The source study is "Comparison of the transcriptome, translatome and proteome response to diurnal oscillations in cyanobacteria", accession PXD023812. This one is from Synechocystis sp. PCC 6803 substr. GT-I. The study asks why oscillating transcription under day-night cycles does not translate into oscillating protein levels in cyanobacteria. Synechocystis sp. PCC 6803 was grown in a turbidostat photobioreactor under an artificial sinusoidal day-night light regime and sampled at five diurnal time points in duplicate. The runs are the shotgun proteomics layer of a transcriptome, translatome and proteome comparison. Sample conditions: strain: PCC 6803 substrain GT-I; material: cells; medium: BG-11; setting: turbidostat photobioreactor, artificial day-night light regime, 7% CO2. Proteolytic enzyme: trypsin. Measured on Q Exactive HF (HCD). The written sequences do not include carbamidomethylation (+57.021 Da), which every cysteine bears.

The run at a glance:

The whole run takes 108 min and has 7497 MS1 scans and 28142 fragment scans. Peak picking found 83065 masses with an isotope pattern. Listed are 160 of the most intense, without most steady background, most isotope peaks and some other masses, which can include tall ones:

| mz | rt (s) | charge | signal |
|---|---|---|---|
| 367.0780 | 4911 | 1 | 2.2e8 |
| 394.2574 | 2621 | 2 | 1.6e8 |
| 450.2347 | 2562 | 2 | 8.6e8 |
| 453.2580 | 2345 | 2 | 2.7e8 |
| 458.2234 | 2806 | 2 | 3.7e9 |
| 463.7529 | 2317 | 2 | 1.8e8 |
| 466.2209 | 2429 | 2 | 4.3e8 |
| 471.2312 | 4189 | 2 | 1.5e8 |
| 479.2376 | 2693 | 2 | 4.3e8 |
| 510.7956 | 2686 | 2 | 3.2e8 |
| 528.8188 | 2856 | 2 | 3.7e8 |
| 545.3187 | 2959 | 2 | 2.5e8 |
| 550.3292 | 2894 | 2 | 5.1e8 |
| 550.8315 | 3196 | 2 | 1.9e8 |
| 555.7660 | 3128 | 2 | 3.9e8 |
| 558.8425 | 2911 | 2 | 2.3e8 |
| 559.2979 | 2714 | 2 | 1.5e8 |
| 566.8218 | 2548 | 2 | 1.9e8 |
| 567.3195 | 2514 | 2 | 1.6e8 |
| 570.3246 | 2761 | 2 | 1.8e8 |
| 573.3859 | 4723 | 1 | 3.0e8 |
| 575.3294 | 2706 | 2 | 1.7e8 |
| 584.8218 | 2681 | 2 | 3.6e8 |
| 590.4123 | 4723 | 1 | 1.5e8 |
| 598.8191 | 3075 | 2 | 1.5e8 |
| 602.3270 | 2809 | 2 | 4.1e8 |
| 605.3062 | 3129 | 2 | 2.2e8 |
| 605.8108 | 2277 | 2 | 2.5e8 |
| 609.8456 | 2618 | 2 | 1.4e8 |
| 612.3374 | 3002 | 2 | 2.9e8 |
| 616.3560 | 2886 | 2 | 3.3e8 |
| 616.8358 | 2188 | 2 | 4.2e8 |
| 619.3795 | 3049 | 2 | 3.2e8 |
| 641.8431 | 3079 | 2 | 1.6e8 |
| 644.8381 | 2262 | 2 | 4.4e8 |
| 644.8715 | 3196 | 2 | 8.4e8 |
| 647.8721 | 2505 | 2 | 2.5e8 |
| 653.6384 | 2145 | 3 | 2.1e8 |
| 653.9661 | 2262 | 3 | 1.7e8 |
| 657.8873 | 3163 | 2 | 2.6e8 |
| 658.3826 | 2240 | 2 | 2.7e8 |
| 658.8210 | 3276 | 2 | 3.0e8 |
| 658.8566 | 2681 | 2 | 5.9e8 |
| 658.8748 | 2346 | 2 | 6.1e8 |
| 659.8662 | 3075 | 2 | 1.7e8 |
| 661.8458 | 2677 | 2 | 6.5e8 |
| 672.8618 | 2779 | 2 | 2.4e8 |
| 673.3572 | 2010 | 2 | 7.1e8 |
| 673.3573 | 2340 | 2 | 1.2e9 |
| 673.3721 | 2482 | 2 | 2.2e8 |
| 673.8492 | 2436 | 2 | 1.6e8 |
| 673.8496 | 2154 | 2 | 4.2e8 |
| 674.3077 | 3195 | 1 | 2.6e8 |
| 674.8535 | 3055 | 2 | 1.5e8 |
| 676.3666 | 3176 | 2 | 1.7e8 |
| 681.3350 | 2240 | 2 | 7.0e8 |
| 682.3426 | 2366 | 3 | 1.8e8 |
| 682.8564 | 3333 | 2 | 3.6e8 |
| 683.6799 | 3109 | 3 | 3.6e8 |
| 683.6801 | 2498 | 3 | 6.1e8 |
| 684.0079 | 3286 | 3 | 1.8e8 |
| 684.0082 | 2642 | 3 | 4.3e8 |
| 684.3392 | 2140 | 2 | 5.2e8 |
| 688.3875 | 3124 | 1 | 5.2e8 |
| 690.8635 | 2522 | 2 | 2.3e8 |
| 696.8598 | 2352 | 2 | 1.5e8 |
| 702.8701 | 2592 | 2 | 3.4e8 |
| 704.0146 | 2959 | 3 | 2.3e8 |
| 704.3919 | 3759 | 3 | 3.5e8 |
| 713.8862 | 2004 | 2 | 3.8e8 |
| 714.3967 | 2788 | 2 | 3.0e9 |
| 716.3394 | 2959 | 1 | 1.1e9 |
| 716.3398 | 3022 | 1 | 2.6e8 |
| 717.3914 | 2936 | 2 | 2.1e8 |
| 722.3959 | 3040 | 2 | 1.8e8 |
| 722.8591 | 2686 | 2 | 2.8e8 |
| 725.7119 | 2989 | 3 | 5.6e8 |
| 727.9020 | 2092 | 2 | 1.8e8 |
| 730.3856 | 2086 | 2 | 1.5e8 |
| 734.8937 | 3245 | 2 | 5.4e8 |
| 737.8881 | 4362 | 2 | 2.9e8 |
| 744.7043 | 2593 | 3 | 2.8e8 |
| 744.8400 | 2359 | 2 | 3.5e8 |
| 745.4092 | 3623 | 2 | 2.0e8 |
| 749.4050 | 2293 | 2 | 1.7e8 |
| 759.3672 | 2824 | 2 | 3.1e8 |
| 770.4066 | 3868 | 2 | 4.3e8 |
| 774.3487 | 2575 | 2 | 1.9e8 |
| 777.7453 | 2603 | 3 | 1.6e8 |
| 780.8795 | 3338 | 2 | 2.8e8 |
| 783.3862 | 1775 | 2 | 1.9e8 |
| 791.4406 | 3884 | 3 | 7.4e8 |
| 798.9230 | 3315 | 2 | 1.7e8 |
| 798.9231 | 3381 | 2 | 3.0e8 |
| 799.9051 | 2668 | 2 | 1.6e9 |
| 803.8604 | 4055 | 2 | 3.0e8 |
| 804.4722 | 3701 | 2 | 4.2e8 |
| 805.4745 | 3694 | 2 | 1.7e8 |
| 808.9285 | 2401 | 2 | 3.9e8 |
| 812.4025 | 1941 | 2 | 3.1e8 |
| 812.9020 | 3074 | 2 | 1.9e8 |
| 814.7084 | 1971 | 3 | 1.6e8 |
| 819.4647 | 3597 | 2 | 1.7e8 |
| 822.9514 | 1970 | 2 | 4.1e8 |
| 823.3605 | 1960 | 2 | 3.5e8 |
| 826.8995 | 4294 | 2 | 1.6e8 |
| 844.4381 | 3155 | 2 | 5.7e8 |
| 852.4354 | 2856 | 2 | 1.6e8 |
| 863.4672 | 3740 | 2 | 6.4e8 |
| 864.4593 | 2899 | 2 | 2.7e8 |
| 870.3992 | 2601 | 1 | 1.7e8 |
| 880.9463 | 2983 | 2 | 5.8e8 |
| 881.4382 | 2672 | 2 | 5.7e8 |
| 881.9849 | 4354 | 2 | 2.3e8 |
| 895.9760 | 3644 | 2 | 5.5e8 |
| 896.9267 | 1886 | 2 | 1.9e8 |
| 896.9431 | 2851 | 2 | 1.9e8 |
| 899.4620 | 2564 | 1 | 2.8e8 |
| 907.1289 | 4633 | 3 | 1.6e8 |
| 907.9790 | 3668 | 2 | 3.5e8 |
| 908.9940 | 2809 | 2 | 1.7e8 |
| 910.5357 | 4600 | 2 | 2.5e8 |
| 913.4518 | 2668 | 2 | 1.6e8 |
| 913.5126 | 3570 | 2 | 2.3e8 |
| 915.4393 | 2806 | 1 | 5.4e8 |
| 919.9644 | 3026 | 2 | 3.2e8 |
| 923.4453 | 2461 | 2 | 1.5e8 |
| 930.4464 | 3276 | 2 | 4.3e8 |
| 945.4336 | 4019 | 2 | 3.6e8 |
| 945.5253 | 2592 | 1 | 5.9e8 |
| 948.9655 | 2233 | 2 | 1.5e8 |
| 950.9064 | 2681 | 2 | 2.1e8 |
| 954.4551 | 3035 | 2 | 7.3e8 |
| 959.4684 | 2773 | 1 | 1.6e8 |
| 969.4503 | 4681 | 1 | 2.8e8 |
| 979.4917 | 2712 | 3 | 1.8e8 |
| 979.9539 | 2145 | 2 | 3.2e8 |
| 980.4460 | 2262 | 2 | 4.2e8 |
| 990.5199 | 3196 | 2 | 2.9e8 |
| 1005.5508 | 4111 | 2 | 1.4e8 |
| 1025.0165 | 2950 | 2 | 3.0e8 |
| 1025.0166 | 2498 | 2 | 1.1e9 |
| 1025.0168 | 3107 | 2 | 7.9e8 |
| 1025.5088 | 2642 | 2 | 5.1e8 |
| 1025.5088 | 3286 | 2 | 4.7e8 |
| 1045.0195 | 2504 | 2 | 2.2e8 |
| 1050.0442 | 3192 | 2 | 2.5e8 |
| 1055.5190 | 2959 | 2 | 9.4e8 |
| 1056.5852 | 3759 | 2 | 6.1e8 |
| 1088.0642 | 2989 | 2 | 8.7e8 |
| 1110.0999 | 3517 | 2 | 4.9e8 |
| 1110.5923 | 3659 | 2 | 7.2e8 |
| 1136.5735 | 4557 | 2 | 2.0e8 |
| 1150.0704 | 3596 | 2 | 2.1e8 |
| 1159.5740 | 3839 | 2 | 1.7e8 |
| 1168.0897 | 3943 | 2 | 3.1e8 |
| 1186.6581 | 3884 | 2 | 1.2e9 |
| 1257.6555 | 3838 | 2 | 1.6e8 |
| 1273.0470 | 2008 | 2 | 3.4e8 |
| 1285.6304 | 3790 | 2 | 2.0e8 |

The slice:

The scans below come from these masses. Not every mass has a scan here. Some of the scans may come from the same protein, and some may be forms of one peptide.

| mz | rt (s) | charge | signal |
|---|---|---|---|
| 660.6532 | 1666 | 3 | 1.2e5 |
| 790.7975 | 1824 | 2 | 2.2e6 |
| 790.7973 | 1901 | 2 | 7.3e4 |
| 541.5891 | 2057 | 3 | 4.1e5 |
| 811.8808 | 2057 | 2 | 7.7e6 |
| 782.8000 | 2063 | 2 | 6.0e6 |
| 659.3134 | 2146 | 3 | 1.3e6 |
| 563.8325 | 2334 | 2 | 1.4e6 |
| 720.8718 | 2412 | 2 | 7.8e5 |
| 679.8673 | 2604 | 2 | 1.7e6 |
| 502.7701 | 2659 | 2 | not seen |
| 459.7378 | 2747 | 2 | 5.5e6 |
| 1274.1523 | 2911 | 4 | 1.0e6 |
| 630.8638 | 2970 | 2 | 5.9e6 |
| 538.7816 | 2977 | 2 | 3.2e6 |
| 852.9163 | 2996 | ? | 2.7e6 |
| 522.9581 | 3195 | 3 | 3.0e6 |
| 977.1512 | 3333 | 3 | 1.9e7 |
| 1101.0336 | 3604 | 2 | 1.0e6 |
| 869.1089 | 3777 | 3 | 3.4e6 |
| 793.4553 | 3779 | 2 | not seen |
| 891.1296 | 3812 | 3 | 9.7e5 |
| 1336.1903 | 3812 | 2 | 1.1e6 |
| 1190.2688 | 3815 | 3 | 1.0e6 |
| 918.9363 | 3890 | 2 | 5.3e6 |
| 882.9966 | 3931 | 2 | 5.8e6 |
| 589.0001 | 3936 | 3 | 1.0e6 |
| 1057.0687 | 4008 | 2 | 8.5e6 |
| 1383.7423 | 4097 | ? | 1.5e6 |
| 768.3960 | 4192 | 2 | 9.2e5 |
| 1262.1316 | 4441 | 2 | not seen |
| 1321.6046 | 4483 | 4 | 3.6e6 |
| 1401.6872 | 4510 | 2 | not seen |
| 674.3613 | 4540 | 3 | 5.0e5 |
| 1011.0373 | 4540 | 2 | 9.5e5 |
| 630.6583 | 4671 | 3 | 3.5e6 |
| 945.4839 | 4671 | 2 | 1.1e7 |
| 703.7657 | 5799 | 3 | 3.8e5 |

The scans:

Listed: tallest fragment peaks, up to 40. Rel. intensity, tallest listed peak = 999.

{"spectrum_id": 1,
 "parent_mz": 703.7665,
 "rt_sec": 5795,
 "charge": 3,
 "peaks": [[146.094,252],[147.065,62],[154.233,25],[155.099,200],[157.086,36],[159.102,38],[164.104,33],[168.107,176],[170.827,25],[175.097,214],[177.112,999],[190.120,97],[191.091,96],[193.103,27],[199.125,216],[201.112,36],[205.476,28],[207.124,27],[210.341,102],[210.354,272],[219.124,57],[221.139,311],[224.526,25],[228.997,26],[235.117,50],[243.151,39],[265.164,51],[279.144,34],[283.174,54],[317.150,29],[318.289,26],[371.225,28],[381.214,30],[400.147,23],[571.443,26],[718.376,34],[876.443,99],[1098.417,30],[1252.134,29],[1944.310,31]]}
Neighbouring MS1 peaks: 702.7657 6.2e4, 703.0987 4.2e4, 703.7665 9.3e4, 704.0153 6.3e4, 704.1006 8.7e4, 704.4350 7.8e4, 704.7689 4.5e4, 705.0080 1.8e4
Peak labels: none
Peptide call: unidentified

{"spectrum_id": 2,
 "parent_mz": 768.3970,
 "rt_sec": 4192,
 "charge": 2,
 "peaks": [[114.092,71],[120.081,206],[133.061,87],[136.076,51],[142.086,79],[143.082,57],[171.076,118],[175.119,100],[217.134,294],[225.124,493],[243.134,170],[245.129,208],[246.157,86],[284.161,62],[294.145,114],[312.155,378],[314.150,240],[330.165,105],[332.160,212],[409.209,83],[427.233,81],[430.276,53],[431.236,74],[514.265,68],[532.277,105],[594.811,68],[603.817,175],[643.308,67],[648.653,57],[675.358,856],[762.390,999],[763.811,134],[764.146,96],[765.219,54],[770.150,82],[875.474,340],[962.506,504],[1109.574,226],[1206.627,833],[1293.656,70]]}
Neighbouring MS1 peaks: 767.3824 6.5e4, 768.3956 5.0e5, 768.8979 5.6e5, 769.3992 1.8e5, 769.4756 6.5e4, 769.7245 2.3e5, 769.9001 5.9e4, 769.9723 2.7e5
Peak labels: y1 = 175.119; y2 = 246.157; y4 = 431.236; y6 = 675.358; y7 = 762.390; y8 = 875.474; y9 = 962.506; y10 = 1109.574; y11 = 1206.627; y11 2+ = 603.817; y12 = 1293.656; b1 = 142.086; b2 = 243.134; b3 = 330.165; y11-H2O 2+ = 594.811; b2-H2O = 225.124; b3-H2O = 312.155; b4-H2O = 409.209; b6-H2O = 643.308; a1 = 114.092; int PF-CO = 217.134; int PF = 245.129; int SPF-H2O = 314.150; int SPF = 332.160; int PFSLS = 532.277; F immonium = 120.081
Peptide call: (ac)-VTSPFSLSPFGQAR (confidence 99%)

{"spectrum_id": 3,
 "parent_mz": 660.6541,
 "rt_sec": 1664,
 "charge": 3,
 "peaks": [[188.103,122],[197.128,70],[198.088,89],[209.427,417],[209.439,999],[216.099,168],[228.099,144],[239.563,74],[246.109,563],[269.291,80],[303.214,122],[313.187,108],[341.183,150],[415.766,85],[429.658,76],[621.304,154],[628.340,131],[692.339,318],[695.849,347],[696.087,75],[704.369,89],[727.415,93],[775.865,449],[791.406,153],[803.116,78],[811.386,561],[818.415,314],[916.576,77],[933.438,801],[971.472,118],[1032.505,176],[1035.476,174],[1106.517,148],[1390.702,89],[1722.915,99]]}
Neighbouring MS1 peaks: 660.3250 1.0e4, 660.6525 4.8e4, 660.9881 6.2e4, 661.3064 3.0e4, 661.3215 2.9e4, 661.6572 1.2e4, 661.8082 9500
Peak labels: none
Peptide call: unassigned

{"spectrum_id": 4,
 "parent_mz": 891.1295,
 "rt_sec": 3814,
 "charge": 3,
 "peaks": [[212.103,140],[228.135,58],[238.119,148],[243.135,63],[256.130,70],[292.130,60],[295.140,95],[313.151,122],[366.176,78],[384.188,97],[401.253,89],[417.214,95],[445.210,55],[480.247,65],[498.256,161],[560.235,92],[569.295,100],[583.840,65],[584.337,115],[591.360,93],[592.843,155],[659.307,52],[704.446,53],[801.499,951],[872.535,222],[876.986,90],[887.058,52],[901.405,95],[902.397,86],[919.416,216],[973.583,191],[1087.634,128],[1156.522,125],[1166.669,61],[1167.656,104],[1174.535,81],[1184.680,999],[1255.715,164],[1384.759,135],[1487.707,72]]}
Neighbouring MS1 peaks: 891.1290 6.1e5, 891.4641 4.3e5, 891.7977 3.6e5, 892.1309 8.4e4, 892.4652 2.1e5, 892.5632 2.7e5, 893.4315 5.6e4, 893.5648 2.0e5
Peak labels: y5 = 591.360; y6 = 704.446; y7 = 801.499; y7 2+ = 401.253; y8 = 872.535; y9 = 973.583; y10 = 1087.634; y11 = 1184.680; y11 2+ = 592.843; y12 = 1255.715; y13 = 1384.759; y17 2+ = 876.986; b2 = 292.130; b8 = 919.416; b11 = 1174.535; b14 = 1487.707; y11-H2O = 1166.669; y11-NH3 = 1167.656; y11-H2O 2+ = 583.840; b4-NH3 = 445.210; b5-NH3 = 560.235; b6-NH3 = 659.307; b8-H2O = 901.405; b8-NH3 = 902.397; b11-H2O = 1156.522; int PN = 212.103; int PGT-H2O = 238.119; int IE = 243.135; int PGT = 256.130; int PNT-H2O = 295.140; int PNT = 313.151; int QPGT = 384.188; int PGTIE = 498.256; int PGTIEA = 569.295
Peptide call: QYGIDVDQPGTIEAPNTAPLGVFLR (confidence 99%)

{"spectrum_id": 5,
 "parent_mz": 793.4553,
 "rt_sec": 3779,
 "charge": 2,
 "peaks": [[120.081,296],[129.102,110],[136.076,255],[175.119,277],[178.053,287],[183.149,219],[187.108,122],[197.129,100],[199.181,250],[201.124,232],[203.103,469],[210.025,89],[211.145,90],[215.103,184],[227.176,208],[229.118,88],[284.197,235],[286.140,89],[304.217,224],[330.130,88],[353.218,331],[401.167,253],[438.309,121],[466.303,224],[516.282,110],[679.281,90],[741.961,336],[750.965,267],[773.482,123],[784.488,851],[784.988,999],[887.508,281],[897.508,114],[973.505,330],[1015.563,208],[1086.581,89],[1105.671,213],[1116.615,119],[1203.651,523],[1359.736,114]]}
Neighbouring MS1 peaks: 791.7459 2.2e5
Peak labels: y1 = 175.119; y7 = 887.508; y8 = 1015.563; y9 = 1116.615; y10 = 1203.651; y12 = 1359.736; b2 = 227.176; b3 = 284.197; a2 = 199.181
Peptide call: LLGVSTQSVLNWIR (confidence 99%)

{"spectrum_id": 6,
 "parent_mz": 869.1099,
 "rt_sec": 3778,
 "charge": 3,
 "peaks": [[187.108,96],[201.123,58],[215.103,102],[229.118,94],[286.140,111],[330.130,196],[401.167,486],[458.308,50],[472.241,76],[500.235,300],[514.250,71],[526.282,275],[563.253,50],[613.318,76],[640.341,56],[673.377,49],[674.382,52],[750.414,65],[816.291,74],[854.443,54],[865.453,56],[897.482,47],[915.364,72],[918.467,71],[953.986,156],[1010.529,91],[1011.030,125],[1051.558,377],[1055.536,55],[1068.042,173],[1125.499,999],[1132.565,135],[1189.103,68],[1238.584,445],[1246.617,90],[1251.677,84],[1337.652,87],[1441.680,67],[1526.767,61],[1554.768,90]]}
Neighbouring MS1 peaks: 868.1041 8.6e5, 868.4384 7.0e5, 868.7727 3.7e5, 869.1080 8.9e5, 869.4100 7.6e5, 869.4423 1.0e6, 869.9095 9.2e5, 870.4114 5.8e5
Peak labels: y4 = 458.308; y6 = 750.414; y7 = 897.482; y9 = 1051.558; y9 2+ = 526.282; y11 = 1251.677; y16 2+ = 918.467; y17 2+ = 953.986; y18 2+ = 1010.529; y19 2+ = 1068.042; y20 2+ = 1132.565; y21 2+ = 1189.103; y22 2+ = 1246.617; b2 = 229.118; b9 = 1055.536; b13 = 1441.680; b14 = 1554.768; a2 = 201.123; a14 = 1526.767; int PSN(deam)SI = 500.235; y18 2+ M+1 = 1011.030
Peptide call: LDLEDLAERPSN(deam)SIPGFYEGLIR (confidence 95%)

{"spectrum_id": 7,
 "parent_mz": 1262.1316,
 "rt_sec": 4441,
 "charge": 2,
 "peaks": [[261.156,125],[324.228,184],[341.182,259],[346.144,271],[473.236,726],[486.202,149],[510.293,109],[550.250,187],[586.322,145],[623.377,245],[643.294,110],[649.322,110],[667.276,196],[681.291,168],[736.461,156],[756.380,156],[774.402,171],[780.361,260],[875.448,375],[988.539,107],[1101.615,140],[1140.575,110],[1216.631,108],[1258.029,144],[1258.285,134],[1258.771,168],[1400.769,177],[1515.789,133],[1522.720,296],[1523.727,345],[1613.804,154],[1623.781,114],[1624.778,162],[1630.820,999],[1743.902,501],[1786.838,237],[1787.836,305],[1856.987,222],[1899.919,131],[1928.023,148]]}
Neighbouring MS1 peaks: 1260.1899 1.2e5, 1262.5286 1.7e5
Peak labels: y2 = 261.156; y4 = 473.236; y5 = 586.322; y7 = 774.402; y8 = 875.448; y9 = 988.539; y10 = 1101.615; y13 = 1400.769; y14 = 1515.789; y15 = 1630.820; y16 = 1743.902; y17 = 1856.987; y18 = 1928.023; b3 = 346.144; b6 = 667.276; b7 = 780.361; y15-NH3 = 1613.804; int PDK = 341.182
Peptide call: MVDYSALIN(deam)DALDLITSTLPDKN (confidence 98%)

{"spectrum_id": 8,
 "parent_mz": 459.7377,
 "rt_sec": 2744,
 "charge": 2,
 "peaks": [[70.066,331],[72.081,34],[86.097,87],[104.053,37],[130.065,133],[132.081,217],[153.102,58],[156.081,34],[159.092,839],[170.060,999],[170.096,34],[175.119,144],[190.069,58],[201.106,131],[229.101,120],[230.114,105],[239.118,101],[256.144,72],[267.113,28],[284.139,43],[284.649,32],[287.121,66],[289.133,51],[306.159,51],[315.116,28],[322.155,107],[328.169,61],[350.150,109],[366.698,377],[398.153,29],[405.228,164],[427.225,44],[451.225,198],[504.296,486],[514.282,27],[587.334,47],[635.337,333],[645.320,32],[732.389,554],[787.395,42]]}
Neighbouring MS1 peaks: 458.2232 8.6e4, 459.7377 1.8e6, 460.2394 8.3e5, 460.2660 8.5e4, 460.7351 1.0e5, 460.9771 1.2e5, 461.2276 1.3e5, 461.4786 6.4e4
Peak labels: y1 = 175.119; y2 = 306.159; y3 = 405.228; y4 = 504.296; y5 = 635.337; y6 = 732.389; y6 2+ = 366.698; b2 = 284.139; y2-NH3 = 289.133; a2 = 256.144; p-NH3 2+ = 451.225; int PM-CO = 201.106; int PM = 229.101; int PMV = 328.169; P immonium = 70.066; V immonium = 72.081; M immonium = 104.053; W immonium = 159.092
Peptide call: WPMVVMR (confidence 99%)

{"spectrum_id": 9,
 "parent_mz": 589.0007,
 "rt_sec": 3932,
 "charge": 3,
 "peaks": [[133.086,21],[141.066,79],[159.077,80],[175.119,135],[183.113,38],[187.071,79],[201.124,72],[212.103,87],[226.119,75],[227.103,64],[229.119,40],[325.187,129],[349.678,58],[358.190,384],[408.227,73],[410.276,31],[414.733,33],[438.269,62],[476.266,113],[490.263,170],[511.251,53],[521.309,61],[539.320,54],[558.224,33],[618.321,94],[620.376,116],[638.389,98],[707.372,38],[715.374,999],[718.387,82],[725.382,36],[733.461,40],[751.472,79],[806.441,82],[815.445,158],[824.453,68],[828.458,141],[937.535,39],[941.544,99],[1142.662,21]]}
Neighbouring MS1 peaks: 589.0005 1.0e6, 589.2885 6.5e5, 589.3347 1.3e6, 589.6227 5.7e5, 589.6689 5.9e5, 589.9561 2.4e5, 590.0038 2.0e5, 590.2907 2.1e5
Peak labels: y1 = 175.119; y4 = 490.263; y5 = 618.321; y6 = 715.374; y6 2+ = 358.190; y7 = 828.458; y7 2+ = 414.733; y8 = 941.544; b2 = 187.071; b5 = 511.251; b7 = 725.382; b8 = 824.453; b9 = 937.535; y6-NH3 2+ = 349.678; b7-H2O = 707.372; b8-H2O = 806.441; a2 = 159.077; int TV-H2O = 183.113; int TV = 201.124; int PN = 212.103; int PQ = 226.119; int LD = 229.119; int PNL = 325.187; int PNLL = 438.269; int PNLLT = 539.320; int PNLLTV = 638.389
Peptide call: ADPNLLTVILPQSLDR (confidence 99%)

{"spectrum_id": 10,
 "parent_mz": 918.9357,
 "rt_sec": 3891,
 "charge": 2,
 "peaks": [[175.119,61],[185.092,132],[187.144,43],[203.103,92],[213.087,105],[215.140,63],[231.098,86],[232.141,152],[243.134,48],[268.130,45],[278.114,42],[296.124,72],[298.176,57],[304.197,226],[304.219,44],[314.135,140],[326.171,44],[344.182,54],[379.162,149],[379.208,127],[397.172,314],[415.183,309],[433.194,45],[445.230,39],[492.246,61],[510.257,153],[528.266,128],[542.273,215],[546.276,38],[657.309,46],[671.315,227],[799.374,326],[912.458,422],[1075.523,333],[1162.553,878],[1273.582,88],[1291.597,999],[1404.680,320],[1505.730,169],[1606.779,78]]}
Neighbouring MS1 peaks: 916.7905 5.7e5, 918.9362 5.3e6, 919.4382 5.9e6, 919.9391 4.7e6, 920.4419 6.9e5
Peak labels: y1 = 175.119; y2 = 232.141; y3 = 379.208; y4 = 542.273; y5 = 671.315; y6 = 799.374; y7 = 912.458; y8 = 1075.523; y9 = 1162.553; y10 = 1291.597; y11 = 1404.680; y12 = 1505.730; y13 = 1606.779; b2 = 231.098; b4 = 433.194; b5 = 546.276; y10-H2O = 1273.582; b2-H2O = 213.087; b3-H2O = 314.135; b4-H2O = 415.183; b5-H2O = 528.266; b6-H2O = 657.309; a2 = 203.103; int TL-CO = 187.144; int TL = 215.140; int LE = 243.134; int TLE-H2O = 326.171; int TLE = 344.182; int TTLE = 445.230; int SYLQ = 492.246
Peptide call: ETTTLESYLQEYFGR (confidence 99%)

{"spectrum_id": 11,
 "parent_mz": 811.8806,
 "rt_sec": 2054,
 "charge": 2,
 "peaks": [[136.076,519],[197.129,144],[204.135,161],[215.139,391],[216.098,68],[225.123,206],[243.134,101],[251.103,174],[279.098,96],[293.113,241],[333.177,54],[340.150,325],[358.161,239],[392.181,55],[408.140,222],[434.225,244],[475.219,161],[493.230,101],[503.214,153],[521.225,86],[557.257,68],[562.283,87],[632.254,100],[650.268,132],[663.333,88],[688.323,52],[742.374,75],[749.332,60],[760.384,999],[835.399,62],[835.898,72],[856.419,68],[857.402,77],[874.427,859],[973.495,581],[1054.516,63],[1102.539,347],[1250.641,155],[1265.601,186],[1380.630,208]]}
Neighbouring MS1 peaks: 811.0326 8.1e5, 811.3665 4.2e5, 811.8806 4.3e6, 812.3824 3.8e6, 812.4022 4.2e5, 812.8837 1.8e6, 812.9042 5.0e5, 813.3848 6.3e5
Peak labels: y2 = 204.135; y3 = 333.177; y4 = 434.225; y5 = 562.283; y6 = 663.333; y7 = 760.384; y8 = 874.427; y9 = 973.495; y10 = 1102.539; y11 = 1265.601; y12 = 1380.630; b2 = 243.134; b3 = 358.161; b4 = 521.225; b5 = 650.268; b6 = 749.332; y7-H2O = 742.374; y8-H2O = 856.419; y8-NH3 = 857.402; b2-H2O = 225.123; b3-H2O = 340.150; b4-H2O = 503.214; b5-H2O = 632.254; a2 = 215.139; a4 = 493.230; int DY-CO = 251.103; int DY = 279.098; int YE = 293.113; int LDY = 392.181; int DYE = 408.140; int PTQTE = 557.257; Y immonium = 136.076
Peptide call: ELDYEVNPTQTEGK (confidence 99%)

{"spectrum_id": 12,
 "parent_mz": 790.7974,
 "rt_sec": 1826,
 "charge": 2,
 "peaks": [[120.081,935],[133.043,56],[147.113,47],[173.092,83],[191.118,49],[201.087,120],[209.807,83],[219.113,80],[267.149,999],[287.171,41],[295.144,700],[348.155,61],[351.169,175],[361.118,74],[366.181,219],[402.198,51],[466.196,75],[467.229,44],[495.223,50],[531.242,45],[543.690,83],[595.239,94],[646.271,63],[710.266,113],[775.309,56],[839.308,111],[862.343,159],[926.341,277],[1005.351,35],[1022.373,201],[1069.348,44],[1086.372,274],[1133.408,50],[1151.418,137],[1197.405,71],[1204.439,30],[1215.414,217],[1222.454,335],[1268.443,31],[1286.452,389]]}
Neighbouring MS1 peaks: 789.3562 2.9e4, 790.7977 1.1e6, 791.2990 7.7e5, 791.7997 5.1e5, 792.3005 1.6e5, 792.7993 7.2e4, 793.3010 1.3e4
Peak labels: y1 = 147.113; y3 = 351.169; y4 = 466.196; y5 = 595.239; y6 = 710.266; y7 = 839.308; y8 = 926.341; y9 = 1086.372; y9 2+ = 543.690; y10 = 1215.414; y11 = 1286.452; b2 = 295.144; b3 = 366.181; b4 = 495.223; y3-CH4SO = 287.171; y4-CH4SO = 402.198; y5-CH4SO = 531.242; y6-CH4SO = 646.271; y7-CH4SO = 775.309; y8-CH4SO = 862.343; y9-CH4SO = 1022.373; y9-NH3 = 1069.348; y10-CH4SO = 1151.418; y10-H2O = 1197.405; y11-CH4SO = 1222.454; y11-H2O = 1268.443; a2 = 267.149; a4 = 467.229; int AE-CO = 173.092; int FA-CO = 191.118; int AE = 201.087; int FA = 219.113; int FAE = 348.155; int AEC = 361.118; F immonium = 120.081; C(cam) immonium = 133.043
Peptide call: FFAECSEDEDGM(ox)K (confidence 99%)

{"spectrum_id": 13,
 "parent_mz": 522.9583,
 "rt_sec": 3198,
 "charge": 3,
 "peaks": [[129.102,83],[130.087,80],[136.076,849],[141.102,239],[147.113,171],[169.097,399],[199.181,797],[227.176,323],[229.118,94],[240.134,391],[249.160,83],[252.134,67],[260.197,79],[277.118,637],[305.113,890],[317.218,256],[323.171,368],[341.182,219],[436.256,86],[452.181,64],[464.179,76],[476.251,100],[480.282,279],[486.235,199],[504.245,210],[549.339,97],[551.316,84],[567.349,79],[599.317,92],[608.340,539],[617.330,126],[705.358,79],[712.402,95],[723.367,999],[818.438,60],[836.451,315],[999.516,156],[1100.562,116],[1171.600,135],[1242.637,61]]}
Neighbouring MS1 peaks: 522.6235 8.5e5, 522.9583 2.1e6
Peak labels: y1 = 147.113; y2 = 260.197; y3 = 317.218; y4 = 480.282; y5 = 551.316; y6 = 608.340; y7 = 723.367; y8 = 836.451; y9 = 999.516; y10 = 1100.562; y11 = 1171.600; y12 = 1242.637; b2 = 227.176; b6 = 567.349; y1-H2O = 129.102; y1-NH3 = 130.087; y7-H2O = 705.358; y8-H2O = 818.438; b6-H2O = 549.339; b7-H2O = 712.402; a2 = 199.181; int PA-CO = 141.102; int PA = 169.097; int LD = 229.118; int PAA = 240.134; int PAAT = 341.182; int PAATY = 504.245; int PAATYL = 617.330; Y immonium = 136.076
Peptide call: ILPAATYLDGAYGLK picked at isotope +1 (confidence 99%)

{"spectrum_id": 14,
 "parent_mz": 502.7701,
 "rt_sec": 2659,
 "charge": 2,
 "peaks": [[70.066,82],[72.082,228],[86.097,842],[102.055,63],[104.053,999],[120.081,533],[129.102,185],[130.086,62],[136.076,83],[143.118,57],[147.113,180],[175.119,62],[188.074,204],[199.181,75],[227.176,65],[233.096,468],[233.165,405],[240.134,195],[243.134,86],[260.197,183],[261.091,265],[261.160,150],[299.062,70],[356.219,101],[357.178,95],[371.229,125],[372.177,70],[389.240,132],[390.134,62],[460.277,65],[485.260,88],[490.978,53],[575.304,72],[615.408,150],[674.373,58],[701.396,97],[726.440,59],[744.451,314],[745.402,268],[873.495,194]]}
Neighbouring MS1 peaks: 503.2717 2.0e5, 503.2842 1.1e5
Peak labels: y1 = 147.113; y2 = 260.197; y3 = 389.240; y5 = 615.408; y6 = 744.451; y7 = 873.495; b2 = 261.091; b3 = 390.134; y1-H2O = 129.102; y1-NH3 = 130.086; y3-H2O = 371.229; y6-H2O = 726.440; a2 = 233.096; int LL-CO = 199.181; int LL = 227.176; int EL = 243.134; int ELL = 356.219; int EEL = 372.177; int EELL = 485.260; L/I immonium = 86.097; E immonium = 102.055; M immonium = 104.053
Peptide call: MEELLELK (confidence 99%)

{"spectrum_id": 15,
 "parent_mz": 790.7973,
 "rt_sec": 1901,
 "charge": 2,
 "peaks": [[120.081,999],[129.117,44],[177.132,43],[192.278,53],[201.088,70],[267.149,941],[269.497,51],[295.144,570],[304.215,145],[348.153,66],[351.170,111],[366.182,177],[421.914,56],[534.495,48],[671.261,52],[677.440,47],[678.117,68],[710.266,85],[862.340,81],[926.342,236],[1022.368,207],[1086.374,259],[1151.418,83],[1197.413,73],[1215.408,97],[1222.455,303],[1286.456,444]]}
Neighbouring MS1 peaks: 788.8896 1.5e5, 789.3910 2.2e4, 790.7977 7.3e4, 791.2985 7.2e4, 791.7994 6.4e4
Same precursor as scan 12. Recurring here: scan 12's b2, b3, y3, y6, y8, y9, y10 and y11.
Peak labels: y3 = 351.170; y6 = 710.266; y8 = 926.342; y9 = 1086.374; y10 = 1215.408; y11 = 1286.456; b2 = 295.144; b3 = 366.182; y8-CH4SO = 862.340; y10-CH4SO = 1151.418; y10-H2O = 1197.413; y11-CH4SO = 1222.455; a2 = 267.149; int AE = 201.088; F immonium = 120.081
Peptide call: FFAECSEDEDGM(ox)K (confidence 99%)

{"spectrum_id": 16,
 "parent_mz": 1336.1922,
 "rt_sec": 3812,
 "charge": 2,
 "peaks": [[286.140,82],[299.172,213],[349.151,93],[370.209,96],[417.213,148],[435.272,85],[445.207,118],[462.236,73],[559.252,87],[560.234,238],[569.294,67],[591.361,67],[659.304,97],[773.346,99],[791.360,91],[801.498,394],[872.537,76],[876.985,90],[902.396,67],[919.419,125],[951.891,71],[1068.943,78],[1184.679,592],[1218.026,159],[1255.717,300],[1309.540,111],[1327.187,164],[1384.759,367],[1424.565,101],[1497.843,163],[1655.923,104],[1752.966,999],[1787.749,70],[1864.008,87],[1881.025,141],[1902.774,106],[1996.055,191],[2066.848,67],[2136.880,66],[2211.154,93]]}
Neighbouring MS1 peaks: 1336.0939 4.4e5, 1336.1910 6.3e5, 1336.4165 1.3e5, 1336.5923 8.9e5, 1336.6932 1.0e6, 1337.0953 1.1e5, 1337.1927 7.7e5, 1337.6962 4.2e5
Same neutral mass as scan 4, at another charge and at about the same time. Recurring here: scan 4's b8, y5, y7, y8, y11, y12, y13 and y17 2+.
Peak labels: y3 = 435.272; y5 = 591.361; y7 = 801.498; y8 = 872.537; y11 = 1184.679; y12 = 1255.717; y13 = 1384.759; y14 = 1497.843; y16 = 1655.923; y17 = 1752.966; y17 2+ = 876.985; y18 = 1881.025; y19 = 1996.055; b3 = 349.151; b4 = 462.236; b7 = 791.360; b8 = 919.419; y18-NH3 = 1864.008; b4-NH3 = 445.207; b5-H2O = 559.252; b5-NH3 = 560.234; b6-NH3 = 659.304; b7-H2O = 773.346; b8-NH3 = 902.396; p-H2O 2+ = 1327.187; int GID = 286.140; int PGTIEA = 569.294
Peptide call: QYGIDVDQPGTIEAPNTAPLGVFLR (confidence 99%)

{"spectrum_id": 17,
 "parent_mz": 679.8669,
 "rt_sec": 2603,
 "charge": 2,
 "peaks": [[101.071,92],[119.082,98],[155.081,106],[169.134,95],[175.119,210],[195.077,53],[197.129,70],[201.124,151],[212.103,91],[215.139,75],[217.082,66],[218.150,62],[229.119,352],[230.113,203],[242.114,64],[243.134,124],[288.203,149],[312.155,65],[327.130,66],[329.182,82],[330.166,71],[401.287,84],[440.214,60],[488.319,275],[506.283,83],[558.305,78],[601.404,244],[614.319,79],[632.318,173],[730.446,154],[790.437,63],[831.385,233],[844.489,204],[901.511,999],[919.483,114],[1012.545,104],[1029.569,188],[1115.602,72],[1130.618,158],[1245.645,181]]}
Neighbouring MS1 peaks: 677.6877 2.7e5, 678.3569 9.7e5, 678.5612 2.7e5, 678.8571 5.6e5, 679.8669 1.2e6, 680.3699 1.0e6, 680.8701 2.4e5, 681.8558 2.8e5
Peak labels: y1 = 175.119; y2 = 288.203; y3 = 401.287; y4 = 488.319; y5 = 601.404; y6 = 730.446; y7 = 844.489; y8 = 901.511; y9 = 1029.569; y10 = 1130.618; y11 = 1245.645; b2 = 229.119; b3 = 330.166; y9-NH3 = 1012.545; y9-H2O 2+ = 506.283; y11-H2O 2+ = 614.319; b3-H2O = 312.155; b4-H2O = 440.214; a2 = 201.124; int TQ-H2O = 212.103; int EL-CO = 215.139; int DT = 217.082; int TQ = 230.113; int EL = 243.134; Q immonium = 101.071
Peptide call: IDTQGNELSILR (confidence 99%)

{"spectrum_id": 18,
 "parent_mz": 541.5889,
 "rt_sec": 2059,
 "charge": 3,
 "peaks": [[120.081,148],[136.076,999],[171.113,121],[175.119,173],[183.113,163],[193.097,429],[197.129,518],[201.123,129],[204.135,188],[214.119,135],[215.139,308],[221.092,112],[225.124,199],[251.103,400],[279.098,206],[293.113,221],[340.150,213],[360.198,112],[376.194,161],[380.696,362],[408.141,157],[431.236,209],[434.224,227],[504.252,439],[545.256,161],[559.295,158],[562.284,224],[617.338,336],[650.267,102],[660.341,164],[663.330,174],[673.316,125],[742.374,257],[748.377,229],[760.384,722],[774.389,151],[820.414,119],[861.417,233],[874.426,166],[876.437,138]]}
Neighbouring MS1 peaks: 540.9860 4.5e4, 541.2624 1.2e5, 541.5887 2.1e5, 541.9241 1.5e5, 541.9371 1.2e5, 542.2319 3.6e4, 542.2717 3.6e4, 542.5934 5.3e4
The same neutral mass as scan 11, at another charge and at about the same time. The peaks in common include scan 11's b5, y2, y4, y5, y6, y7 and y8.
Peak labels: y2 = 204.135; y4 = 434.224; y5 = 562.284; y6 = 663.330; y7 = 760.384; y7 2+ = 380.696; y8 = 874.426; b5 = 650.267; y5-NH3 = 545.256; y7-H2O = 742.374; b2-H2O = 225.124; b3-H2O = 340.150; a2 = 215.139; int VN = 214.119; int DY-CO = 251.103; int DY = 279.098; int YE = 293.113; int DYE = 408.141; Y immonium = 136.076
Peptide call: ELDYEVNPTQTEGK (confidence 99%)

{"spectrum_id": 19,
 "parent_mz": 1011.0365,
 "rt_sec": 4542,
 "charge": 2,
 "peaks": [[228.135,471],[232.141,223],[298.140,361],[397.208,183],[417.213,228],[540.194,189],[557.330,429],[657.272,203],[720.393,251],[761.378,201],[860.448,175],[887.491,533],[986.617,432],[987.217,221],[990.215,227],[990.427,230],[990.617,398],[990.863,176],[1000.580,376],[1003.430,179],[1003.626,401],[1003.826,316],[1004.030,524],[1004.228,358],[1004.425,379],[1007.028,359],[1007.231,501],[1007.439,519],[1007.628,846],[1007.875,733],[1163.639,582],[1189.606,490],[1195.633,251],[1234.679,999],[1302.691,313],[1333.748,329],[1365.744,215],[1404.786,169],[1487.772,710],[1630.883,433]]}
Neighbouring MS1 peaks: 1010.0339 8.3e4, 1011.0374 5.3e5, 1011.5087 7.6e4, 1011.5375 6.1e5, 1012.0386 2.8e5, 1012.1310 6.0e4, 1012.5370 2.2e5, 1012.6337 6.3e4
Peak labels: y9 = 887.491; y10 = 1000.580; y11 = 1163.639; y12 = 1234.679; y13 = 1333.748; y14 = 1404.786; y16 = 1630.883; b2 = 228.135; int PEA = 298.140; int PEAV = 397.208
Peptide call: LNYPEAVAYISAAILEGAR (confidence 90%)

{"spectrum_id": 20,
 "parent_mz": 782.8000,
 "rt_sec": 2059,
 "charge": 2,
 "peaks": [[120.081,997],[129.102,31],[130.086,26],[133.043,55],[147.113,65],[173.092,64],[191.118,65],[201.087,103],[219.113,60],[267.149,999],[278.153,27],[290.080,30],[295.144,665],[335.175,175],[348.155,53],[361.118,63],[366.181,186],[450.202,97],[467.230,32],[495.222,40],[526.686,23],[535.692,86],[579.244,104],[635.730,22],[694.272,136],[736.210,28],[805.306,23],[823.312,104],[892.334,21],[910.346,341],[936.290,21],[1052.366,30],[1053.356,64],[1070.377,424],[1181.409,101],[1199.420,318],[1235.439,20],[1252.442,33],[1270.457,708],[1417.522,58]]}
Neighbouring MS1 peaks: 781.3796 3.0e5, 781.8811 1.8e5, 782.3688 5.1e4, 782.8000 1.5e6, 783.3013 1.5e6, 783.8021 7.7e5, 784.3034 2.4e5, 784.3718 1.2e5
Compared with scan 15, this peptide measures about 15.99 Da lighter. Recurring here: scan 15's b2 and b3. Shifted by that mass: that scan's y3 to 335.175, y6 to 694.272, y8 to 910.346, y9 to 1070.377, y10 to 1199.420.
Peak labels: y1 = 147.113; y2 = 278.153; y3 = 335.175; y4 = 450.202; y5 = 579.244; y6 = 694.272; y7 = 823.312; y8 = 910.346; y9 = 1070.377; y9 2+ = 535.692; y10 = 1199.420; y11 = 1270.457; y11 2+ = 635.730; y12 = 1417.522; b2 = 295.144; b3 = 366.181; b4 = 495.222; y1-H2O = 129.102; y1-NH3 = 130.086; y7-H2O = 805.306; y8-H2O = 892.334; y9-H2O = 1052.366; y9-NH3 = 1053.356; y9-H2O 2+ = 526.686; y10-H2O = 1181.409; y11-H2O = 1252.442; a2 = 267.149; a4 = 467.230; int AE-CO = 173.092; int FA-CO = 191.118; int AE = 201.087; int FA = 219.113; int EC = 290.080; int FAE = 348.155; int AEC = 361.118; F immonium = 120.081; C(cam) immonium = 133.043
Peptide call: FFAECSEDEDGMK (confidence 99%)

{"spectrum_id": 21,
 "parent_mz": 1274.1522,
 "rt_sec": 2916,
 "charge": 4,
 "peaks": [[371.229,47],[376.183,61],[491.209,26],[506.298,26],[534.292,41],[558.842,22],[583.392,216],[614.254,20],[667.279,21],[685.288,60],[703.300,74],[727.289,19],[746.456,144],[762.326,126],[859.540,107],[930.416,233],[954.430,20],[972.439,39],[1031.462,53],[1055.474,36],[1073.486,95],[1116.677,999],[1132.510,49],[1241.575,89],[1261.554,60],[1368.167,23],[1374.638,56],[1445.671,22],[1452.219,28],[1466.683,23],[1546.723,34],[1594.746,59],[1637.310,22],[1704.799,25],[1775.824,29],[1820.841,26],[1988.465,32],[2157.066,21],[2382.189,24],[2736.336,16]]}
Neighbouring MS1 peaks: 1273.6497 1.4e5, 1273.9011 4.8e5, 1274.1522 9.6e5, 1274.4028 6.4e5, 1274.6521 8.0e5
Peak labels: none
Peptide call: no confident match

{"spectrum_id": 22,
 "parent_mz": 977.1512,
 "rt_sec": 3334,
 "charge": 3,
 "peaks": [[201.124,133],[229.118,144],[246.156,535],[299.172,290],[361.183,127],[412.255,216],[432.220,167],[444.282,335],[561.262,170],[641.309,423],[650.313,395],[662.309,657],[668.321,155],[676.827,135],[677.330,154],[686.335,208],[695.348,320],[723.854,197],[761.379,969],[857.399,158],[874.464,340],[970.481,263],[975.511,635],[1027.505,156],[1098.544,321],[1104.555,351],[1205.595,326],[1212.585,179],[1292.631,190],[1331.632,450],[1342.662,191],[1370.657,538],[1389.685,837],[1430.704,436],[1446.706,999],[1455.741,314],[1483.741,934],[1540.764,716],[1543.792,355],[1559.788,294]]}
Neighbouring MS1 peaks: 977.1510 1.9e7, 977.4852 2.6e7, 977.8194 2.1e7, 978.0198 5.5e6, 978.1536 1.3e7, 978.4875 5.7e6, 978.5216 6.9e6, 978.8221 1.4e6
Peak labels: y2 = 246.156; y3 = 361.183; y4 = 432.220; y5 = 561.262; y6 = 662.309; y7 = 761.379; y8 = 874.464; y9 = 975.511; y10 = 1104.555; y11 = 1205.595; y12 = 1292.631; y13 = 1389.685; y13 2+ = 695.348; y14 = 1446.706; y14 2+ = 723.854; y15 = 1559.788; b2 = 229.118; b7 = 857.399; b8 = 970.481; b9 = 1027.505; b10 = 1098.544; b11 = 1212.585; b12 2+ = 650.313; b13 = 1370.657; b14 = 1483.741; b15 = 1540.764; y13-H2O 2+ = 686.335; b12-H2O 2+ = 641.309; b13-H2O 2+ = 676.827; a2 = 201.124; a13 = 1342.662; a14 = 1455.741; b13-H2O 2+ M+1 = 677.330
Peptide call: DLEDLRDLGANSALGPSTETIVTEADAR (confidence 99%)
Probable co-eluting peptide: ANILLVDDENALTEPLSK [z=2] - b3 = 299.172; b4 = 412.255; y4 = 444.282; y12 = 1331.632; y13 = 1430.704; y14 = 1543.792

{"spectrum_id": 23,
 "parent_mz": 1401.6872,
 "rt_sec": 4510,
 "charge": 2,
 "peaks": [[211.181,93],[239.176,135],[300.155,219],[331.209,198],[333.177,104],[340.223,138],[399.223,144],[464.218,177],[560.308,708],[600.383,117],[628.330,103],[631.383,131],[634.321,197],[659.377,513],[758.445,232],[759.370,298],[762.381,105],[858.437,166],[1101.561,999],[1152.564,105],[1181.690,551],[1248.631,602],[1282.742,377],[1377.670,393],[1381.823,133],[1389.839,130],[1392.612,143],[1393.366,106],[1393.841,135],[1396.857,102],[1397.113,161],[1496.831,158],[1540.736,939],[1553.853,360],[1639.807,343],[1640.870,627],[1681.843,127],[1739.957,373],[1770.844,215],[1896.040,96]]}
Peak labels: none
Peptide call: unidentified

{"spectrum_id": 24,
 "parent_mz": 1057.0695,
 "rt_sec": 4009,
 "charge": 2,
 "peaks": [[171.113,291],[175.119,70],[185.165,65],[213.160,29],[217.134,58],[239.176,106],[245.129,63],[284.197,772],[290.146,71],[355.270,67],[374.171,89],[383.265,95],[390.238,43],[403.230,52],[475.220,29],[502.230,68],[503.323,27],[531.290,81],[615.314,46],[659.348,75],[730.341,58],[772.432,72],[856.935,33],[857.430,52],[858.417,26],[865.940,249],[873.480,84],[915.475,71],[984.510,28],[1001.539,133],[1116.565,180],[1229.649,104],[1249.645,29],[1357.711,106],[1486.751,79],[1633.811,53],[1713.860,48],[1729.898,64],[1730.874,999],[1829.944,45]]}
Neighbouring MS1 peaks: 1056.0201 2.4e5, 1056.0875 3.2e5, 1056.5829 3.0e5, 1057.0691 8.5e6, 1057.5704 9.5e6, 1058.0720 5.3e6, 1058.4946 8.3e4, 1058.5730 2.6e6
Peak labels: none
Peptide call: unassigned

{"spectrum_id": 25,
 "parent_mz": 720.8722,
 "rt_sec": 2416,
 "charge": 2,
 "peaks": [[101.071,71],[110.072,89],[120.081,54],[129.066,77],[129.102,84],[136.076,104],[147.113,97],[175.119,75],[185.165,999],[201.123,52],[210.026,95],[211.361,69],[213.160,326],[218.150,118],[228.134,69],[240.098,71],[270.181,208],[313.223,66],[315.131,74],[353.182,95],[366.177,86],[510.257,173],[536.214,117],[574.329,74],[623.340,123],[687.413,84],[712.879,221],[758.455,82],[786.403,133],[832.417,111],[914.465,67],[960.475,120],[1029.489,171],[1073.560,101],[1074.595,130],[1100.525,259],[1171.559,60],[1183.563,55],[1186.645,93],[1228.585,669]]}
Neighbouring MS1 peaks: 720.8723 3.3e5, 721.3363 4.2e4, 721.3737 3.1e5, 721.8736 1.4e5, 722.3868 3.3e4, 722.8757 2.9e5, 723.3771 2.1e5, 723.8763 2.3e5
Peak labels: y1 = 147.113; y2 = 218.150; y4 = 510.257; y5 = 623.340; y6 = 786.403; y7 = 914.465; y8 = 1029.489; y9 = 1100.525; y10 = 1171.559; y11 = 1228.585; b2 = 213.160; b3 = 270.181; y1-H2O = 129.102; y2-NH3 = 201.123; a2 = 185.165; int GA = 129.066; int VGA = 228.134; int ADQ = 315.131; Q immonium = 101.071; Y immonium = 136.076
Peptide call: LVGAADQYLYEAK (confidence 99%)

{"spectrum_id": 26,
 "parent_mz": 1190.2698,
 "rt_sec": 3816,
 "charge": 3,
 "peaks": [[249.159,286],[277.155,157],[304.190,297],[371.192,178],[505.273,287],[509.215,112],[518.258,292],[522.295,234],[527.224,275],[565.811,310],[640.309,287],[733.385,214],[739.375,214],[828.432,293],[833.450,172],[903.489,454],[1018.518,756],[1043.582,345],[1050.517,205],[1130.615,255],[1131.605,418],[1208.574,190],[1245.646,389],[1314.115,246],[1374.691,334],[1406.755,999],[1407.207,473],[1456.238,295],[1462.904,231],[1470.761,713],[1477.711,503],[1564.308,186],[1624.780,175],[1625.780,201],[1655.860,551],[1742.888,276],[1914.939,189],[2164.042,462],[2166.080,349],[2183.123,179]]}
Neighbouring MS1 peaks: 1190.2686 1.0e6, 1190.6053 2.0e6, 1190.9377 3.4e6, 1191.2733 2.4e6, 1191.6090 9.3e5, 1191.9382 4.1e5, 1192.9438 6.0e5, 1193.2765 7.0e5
Peak labels: y5 = 505.273; y7 = 733.385; y9 = 903.489; y10 = 1018.518; y11 = 1131.605; y12 = 1245.646; y13 = 1374.691; y16 = 1655.860; y16 2+ = 828.432; y17 = 1742.888; y21 = 2183.123; y28 2+ = 1456.238; y21-NH3 = 2166.080; b5-H2O = 527.224; b6-H2O = 640.309; b7-H2O = 739.375
Peptide call: EWGATIVGGNICKPETLSPALENIDAVIDASTAR (confidence 90%)

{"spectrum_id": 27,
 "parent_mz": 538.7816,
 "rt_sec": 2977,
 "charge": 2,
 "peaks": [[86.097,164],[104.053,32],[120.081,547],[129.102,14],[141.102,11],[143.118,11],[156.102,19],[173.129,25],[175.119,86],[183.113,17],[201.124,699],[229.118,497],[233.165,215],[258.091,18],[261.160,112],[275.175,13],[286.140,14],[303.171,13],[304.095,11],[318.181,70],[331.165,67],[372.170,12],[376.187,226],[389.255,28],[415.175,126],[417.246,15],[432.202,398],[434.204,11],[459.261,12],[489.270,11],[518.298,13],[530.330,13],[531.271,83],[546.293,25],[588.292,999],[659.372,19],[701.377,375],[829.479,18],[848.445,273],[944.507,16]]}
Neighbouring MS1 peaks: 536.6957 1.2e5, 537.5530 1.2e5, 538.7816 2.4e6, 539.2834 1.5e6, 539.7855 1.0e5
Peak labels: y1 = 175.119; y3 = 432.202; y4 = 531.271; y5 = 588.292; y6 = 701.377; y7 = 848.445; b2 = 229.118; b3 = 376.187; b4 = 489.270; b5 = 546.293; y3-NH3 = 415.175; y5-NH3 2+ = 286.140; y8-NH3 = 944.507; a2 = 201.124; a5 = 518.298; int IF-CO = 233.165; int PC = 258.091; int IF = 261.160; int FLG = 318.181; L/I immonium = 86.097; F immonium = 120.081
Peptide call: DIFLGVPCR (confidence 99%)

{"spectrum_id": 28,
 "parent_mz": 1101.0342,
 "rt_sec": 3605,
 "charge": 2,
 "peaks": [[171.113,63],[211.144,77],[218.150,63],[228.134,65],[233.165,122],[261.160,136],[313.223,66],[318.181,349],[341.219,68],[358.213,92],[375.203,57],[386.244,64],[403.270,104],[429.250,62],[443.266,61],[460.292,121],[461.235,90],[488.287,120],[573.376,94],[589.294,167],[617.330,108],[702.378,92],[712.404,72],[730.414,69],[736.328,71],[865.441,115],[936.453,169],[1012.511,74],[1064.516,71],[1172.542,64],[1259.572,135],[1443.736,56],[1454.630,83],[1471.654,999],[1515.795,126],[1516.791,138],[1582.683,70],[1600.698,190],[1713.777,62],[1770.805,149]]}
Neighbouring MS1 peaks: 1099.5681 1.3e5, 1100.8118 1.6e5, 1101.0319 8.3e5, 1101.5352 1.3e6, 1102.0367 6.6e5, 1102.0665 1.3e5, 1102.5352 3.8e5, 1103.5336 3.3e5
Peak labels: y2 = 218.150; y4 = 461.235; y5 = 589.294; y6 = 702.378; y7 = 865.441; y8 = 1012.511; y9 = 1172.542; y10 = 1259.572; y12 = 1471.654; y12 2+ = 736.328; y13 = 1600.698; y14 = 1713.777; y15 = 1770.805; b2 = 261.160; b3 = 318.181; b5 = 488.287; b7 = 730.414; y12-NH3 = 1454.630; y13-H2O = 1582.683; b7-H2O = 712.404; a2 = 233.165; a5 = 460.292; int LG = 171.113; int GLG = 228.134; int LGLG = 341.219
Peptide call: FLGLGLEPDSCFYIQNEAK (confidence 99%)

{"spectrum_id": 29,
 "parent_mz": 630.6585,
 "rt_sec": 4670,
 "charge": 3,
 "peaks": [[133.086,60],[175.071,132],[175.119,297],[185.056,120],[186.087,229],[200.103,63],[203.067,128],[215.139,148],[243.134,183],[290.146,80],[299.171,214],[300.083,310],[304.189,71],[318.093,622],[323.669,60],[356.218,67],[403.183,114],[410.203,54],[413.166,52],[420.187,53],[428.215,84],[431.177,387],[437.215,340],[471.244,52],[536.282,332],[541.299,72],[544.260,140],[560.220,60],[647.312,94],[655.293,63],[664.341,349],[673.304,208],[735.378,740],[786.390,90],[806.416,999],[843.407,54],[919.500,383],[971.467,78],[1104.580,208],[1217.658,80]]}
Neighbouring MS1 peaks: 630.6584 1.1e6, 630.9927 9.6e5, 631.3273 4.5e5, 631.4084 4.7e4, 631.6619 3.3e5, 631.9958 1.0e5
Peak labels: y1 = 175.119; y2 = 290.146; y3 = 437.215; y4 = 536.282; y5 = 664.341; y6 = 735.378; y7 = 806.416; y8 = 919.500; y10 = 1104.580; y11 = 1217.658; b2 = 203.067; b3 = 318.093; b4 = 431.177; b5 = 544.260; b6 = 673.304; b7 = 786.390; b8 = 843.407; b9 = 971.467; y3-NH3 = 420.187; y5-NH3 = 647.312; y5-H2O 2+ = 323.669; b2-H2O = 185.056; b3-H2O = 300.083; b4-H2O = 413.166; b6-H2O = 655.293; a2 = 175.071; a4 = 403.183; int GQ = 186.087; int AQ = 200.103; int IE-CO = 215.139; int IE = 243.134; int LGQ = 299.171; int LIE = 356.218; int ELGQ = 428.215; int DLIE = 471.244
Peptide call: DSDLIELGQIAAQVFDR (confidence 99%)

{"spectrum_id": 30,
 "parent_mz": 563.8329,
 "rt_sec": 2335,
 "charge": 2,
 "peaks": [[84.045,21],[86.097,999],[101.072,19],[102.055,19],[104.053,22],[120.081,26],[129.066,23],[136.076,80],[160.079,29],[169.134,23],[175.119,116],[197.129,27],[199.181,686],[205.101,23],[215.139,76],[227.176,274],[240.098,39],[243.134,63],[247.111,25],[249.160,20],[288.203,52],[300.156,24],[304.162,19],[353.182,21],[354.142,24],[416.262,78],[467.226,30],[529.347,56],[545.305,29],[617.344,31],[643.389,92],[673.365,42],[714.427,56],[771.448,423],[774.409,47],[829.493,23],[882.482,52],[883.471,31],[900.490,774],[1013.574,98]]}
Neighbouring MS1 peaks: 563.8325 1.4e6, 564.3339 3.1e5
Peak labels: y1 = 175.119; y2 = 288.203; y3 = 416.262; y4 = 529.347; y5 = 643.389; y6 = 714.427; y7 = 771.448; y8 = 900.490; y9 = 1013.574; b2 = 227.176; y8-H2O = 882.482; y8-NH3 = 883.471; a2 = 199.181; int GA = 129.066; int LE-CO = 215.139; int LE = 243.134; int LEG = 300.156; E-H2O immonium = 84.045; L/I immonium = 86.097; Q immonium = 101.072; E immonium = 102.055
Peptide call: ILEGANLQIR (confidence 99%)

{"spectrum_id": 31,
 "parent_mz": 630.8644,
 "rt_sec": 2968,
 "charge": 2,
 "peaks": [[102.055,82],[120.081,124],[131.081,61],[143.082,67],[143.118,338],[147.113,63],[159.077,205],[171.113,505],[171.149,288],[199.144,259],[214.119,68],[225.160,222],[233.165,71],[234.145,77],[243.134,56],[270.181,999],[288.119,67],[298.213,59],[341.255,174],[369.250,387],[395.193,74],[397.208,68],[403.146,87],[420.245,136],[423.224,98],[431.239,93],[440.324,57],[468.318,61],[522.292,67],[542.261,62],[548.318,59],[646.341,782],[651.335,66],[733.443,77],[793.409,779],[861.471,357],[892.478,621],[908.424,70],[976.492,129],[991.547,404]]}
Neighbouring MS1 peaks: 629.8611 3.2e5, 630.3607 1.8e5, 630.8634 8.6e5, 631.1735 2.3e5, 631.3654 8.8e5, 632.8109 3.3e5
Peak labels: y1 = 147.113; y2 = 234.145; y4 = 420.245; y6 = 646.341; y7 = 793.409; y7 2+ = 397.208; y8 = 892.478; y9 = 991.547; b2 = 171.113; b3 = 270.181; b4 = 369.250; b5 = 468.318; a2 = 143.118; a4 = 341.255; a5 = 440.324; int VV-CO = 171.149; int VV = 199.144; int VVV = 298.213; E immonium = 102.055; F immonium = 120.081
Peptide call: GLVVVFPESVSK (confidence 99%)

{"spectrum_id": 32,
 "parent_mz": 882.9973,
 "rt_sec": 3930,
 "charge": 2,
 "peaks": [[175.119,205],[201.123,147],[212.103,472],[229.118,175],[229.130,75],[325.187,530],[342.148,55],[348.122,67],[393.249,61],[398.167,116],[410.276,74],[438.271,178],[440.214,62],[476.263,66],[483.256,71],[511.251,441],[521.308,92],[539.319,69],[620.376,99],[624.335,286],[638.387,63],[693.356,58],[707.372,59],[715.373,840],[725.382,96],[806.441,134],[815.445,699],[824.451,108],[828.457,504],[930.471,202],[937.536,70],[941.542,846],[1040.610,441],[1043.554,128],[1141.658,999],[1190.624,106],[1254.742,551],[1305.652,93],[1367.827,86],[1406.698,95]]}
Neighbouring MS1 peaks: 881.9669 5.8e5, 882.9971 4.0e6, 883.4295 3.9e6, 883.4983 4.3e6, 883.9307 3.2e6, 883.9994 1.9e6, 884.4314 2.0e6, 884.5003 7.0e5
The same neutral mass as scan 9, at another charge and at about the same time. Recurring here: that scan's b5, b7, b8, b9, y1, y6, y7 and y8.
Peak labels: y1 = 175.119; y6 = 715.373; y7 = 828.457; y8 = 941.542; y9 = 1040.610; y10 = 1141.658; y11 = 1254.742; y12 = 1367.827; b4 = 398.167; b5 = 511.251; b6 = 624.335; b7 = 725.382; b8 = 824.451; b9 = 937.536; b7-H2O = 707.372; b8-H2O = 806.441; a5 = 483.256; int TV = 201.123; int PN = 212.103; int PNL = 325.187; int PNLL = 438.271; int DPNL = 440.214; int PNLLT = 539.319; int PNLLTV = 638.387
Peptide call: ADPNLLTVILPQSLDR (confidence 99%)
Probable co-eluting peptide: EVMTDFLDPEIGLMR [z=2] - b2 = 229.118; y4 = 476.263; y7 = 815.445; y8 = 930.471; y9 = 1043.554; y10 = 1190.624; y11 = 1305.652; y12 = 1406.698

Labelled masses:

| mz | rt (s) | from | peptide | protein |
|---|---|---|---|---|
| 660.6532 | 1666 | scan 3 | unassigned | - |
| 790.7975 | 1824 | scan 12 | FFAECSEDEDGM(ox)K | slr0453 |
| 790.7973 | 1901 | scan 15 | FFAECSEDEDGM(ox)K | slr0453 |
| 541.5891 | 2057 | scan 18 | ELDYEVNPTQTEGK | ycf39 |
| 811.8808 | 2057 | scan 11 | ELDYEVNPTQTEGK | ycf39 |
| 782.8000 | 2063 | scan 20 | FFAECSEDEDGMK | slr0453 |
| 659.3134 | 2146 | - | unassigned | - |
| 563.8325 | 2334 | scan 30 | ILEGANLQIR | Cation-transporting ATPase E1-E2 ATPase (Q59999) |
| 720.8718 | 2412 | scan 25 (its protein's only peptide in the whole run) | LVGAADQYLYEAK | Regulatory components of sensory transduction system (P73036) (rests on one peptide) |
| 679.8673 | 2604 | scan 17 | IDTQGNELSILR | Sll1950 protein (P73818) |
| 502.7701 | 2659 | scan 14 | MEELLELK | Slr0416 protein (Q55737) |
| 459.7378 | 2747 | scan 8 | WPMVVMR | slr0453 |
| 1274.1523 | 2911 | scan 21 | unassigned | - |
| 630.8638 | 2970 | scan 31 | GLVVVFPESVSK | cphA |
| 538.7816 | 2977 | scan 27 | DIFLGVPCR | mdh |
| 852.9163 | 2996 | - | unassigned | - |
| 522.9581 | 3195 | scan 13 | ILPAATYLDGAYGLK picked at isotope +1 | mdh |
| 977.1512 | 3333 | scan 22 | DLEDLRDLGANSALGPSTETIVTEADAR | cphA |
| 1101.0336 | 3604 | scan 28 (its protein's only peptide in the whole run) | FLGLGLEPDSCFYIQNEAK | Sll1186 protein (P72847) (rests on one peptide) |
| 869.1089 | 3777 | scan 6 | LDLEDLAERPSN(deam)SIPGFYEGLIR | cphA |
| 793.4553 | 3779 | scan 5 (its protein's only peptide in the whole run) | LLGVSTQSVLNWIR | Transposase (P73923) (rests on one peptide) |
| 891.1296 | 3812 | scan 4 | QYGIDVDQPGTIEAPNTAPLGVFLR | slr0453 |
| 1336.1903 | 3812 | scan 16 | QYGIDVDQPGTIEAPNTAPLGVFLR | slr0453 |
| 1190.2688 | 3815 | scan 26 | EWGATIVGGNICKPETLSPALENIDAVIDASTAR | ycf39 |
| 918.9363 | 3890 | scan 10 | ETTTLESYLQEYFGR | ycf39 |
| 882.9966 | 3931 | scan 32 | ADPNLLTVILPQSLDR | Slr1926 protein (P74478) |
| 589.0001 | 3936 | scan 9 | ADPNLLTVILPQSLDR | Slr1926 protein (P74478) |
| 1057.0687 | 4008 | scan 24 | unassigned | - |
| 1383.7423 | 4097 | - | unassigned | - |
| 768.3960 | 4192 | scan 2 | (ac)-VTSPFSLSPFGQAR | slr0453 |
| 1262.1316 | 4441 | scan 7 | MVDYSALIN(deam)DALDLITSTLPDKN | Slr0416 protein (Q55737) |
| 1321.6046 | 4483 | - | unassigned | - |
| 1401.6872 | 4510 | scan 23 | unassigned | - |
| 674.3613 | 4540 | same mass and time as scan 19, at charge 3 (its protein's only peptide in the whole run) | LNYPEAVAYISAAILEGAR | ureA (rests on one peptide) |
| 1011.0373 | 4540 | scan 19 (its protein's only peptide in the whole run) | LNYPEAVAYISAAILEGAR | ureA (rests on one peptide) |
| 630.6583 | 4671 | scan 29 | DSDLIELGQIAAQVFDR | cphA |
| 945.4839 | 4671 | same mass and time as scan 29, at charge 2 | DSDLIELGQIAAQVFDR | cphA |
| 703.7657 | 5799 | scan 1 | unassigned | - |

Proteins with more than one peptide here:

- Scans 2, 4, 8, 12, 15, 16 and 20: 4 peptides of Probable phosphoketolase (slr0453, P74690). These scans cover residues 2-15, 121-133, 294-300 and 396-420 of its 805 residues.
- Scans 6, 22, 29 and 31: 4 peptides of Cyanophycin synthetase (cphA, P73833). These scans cover residues 27-49, 150-177, 779-795 and 850-861 of its 873 residues.
- Scans 7 and 14: 2 peptides of Slr0416 protein (slr0416, Q55737). These scans cover residues 1-8 and 124-146 of its 146 residues.
- Scans 10, 11, 18 and 26: 3 peptides of Photosystem II assembly factor Ycf39 (ycf39, P74429). These scans cover residues 42-75, 284-298 and 305-318 of its 326 residues.
- Scans 13 and 27: 2 peptides of Malate dehydrogenase (mdh, Q55383). These scans cover residues 258-281 of its 324 residues.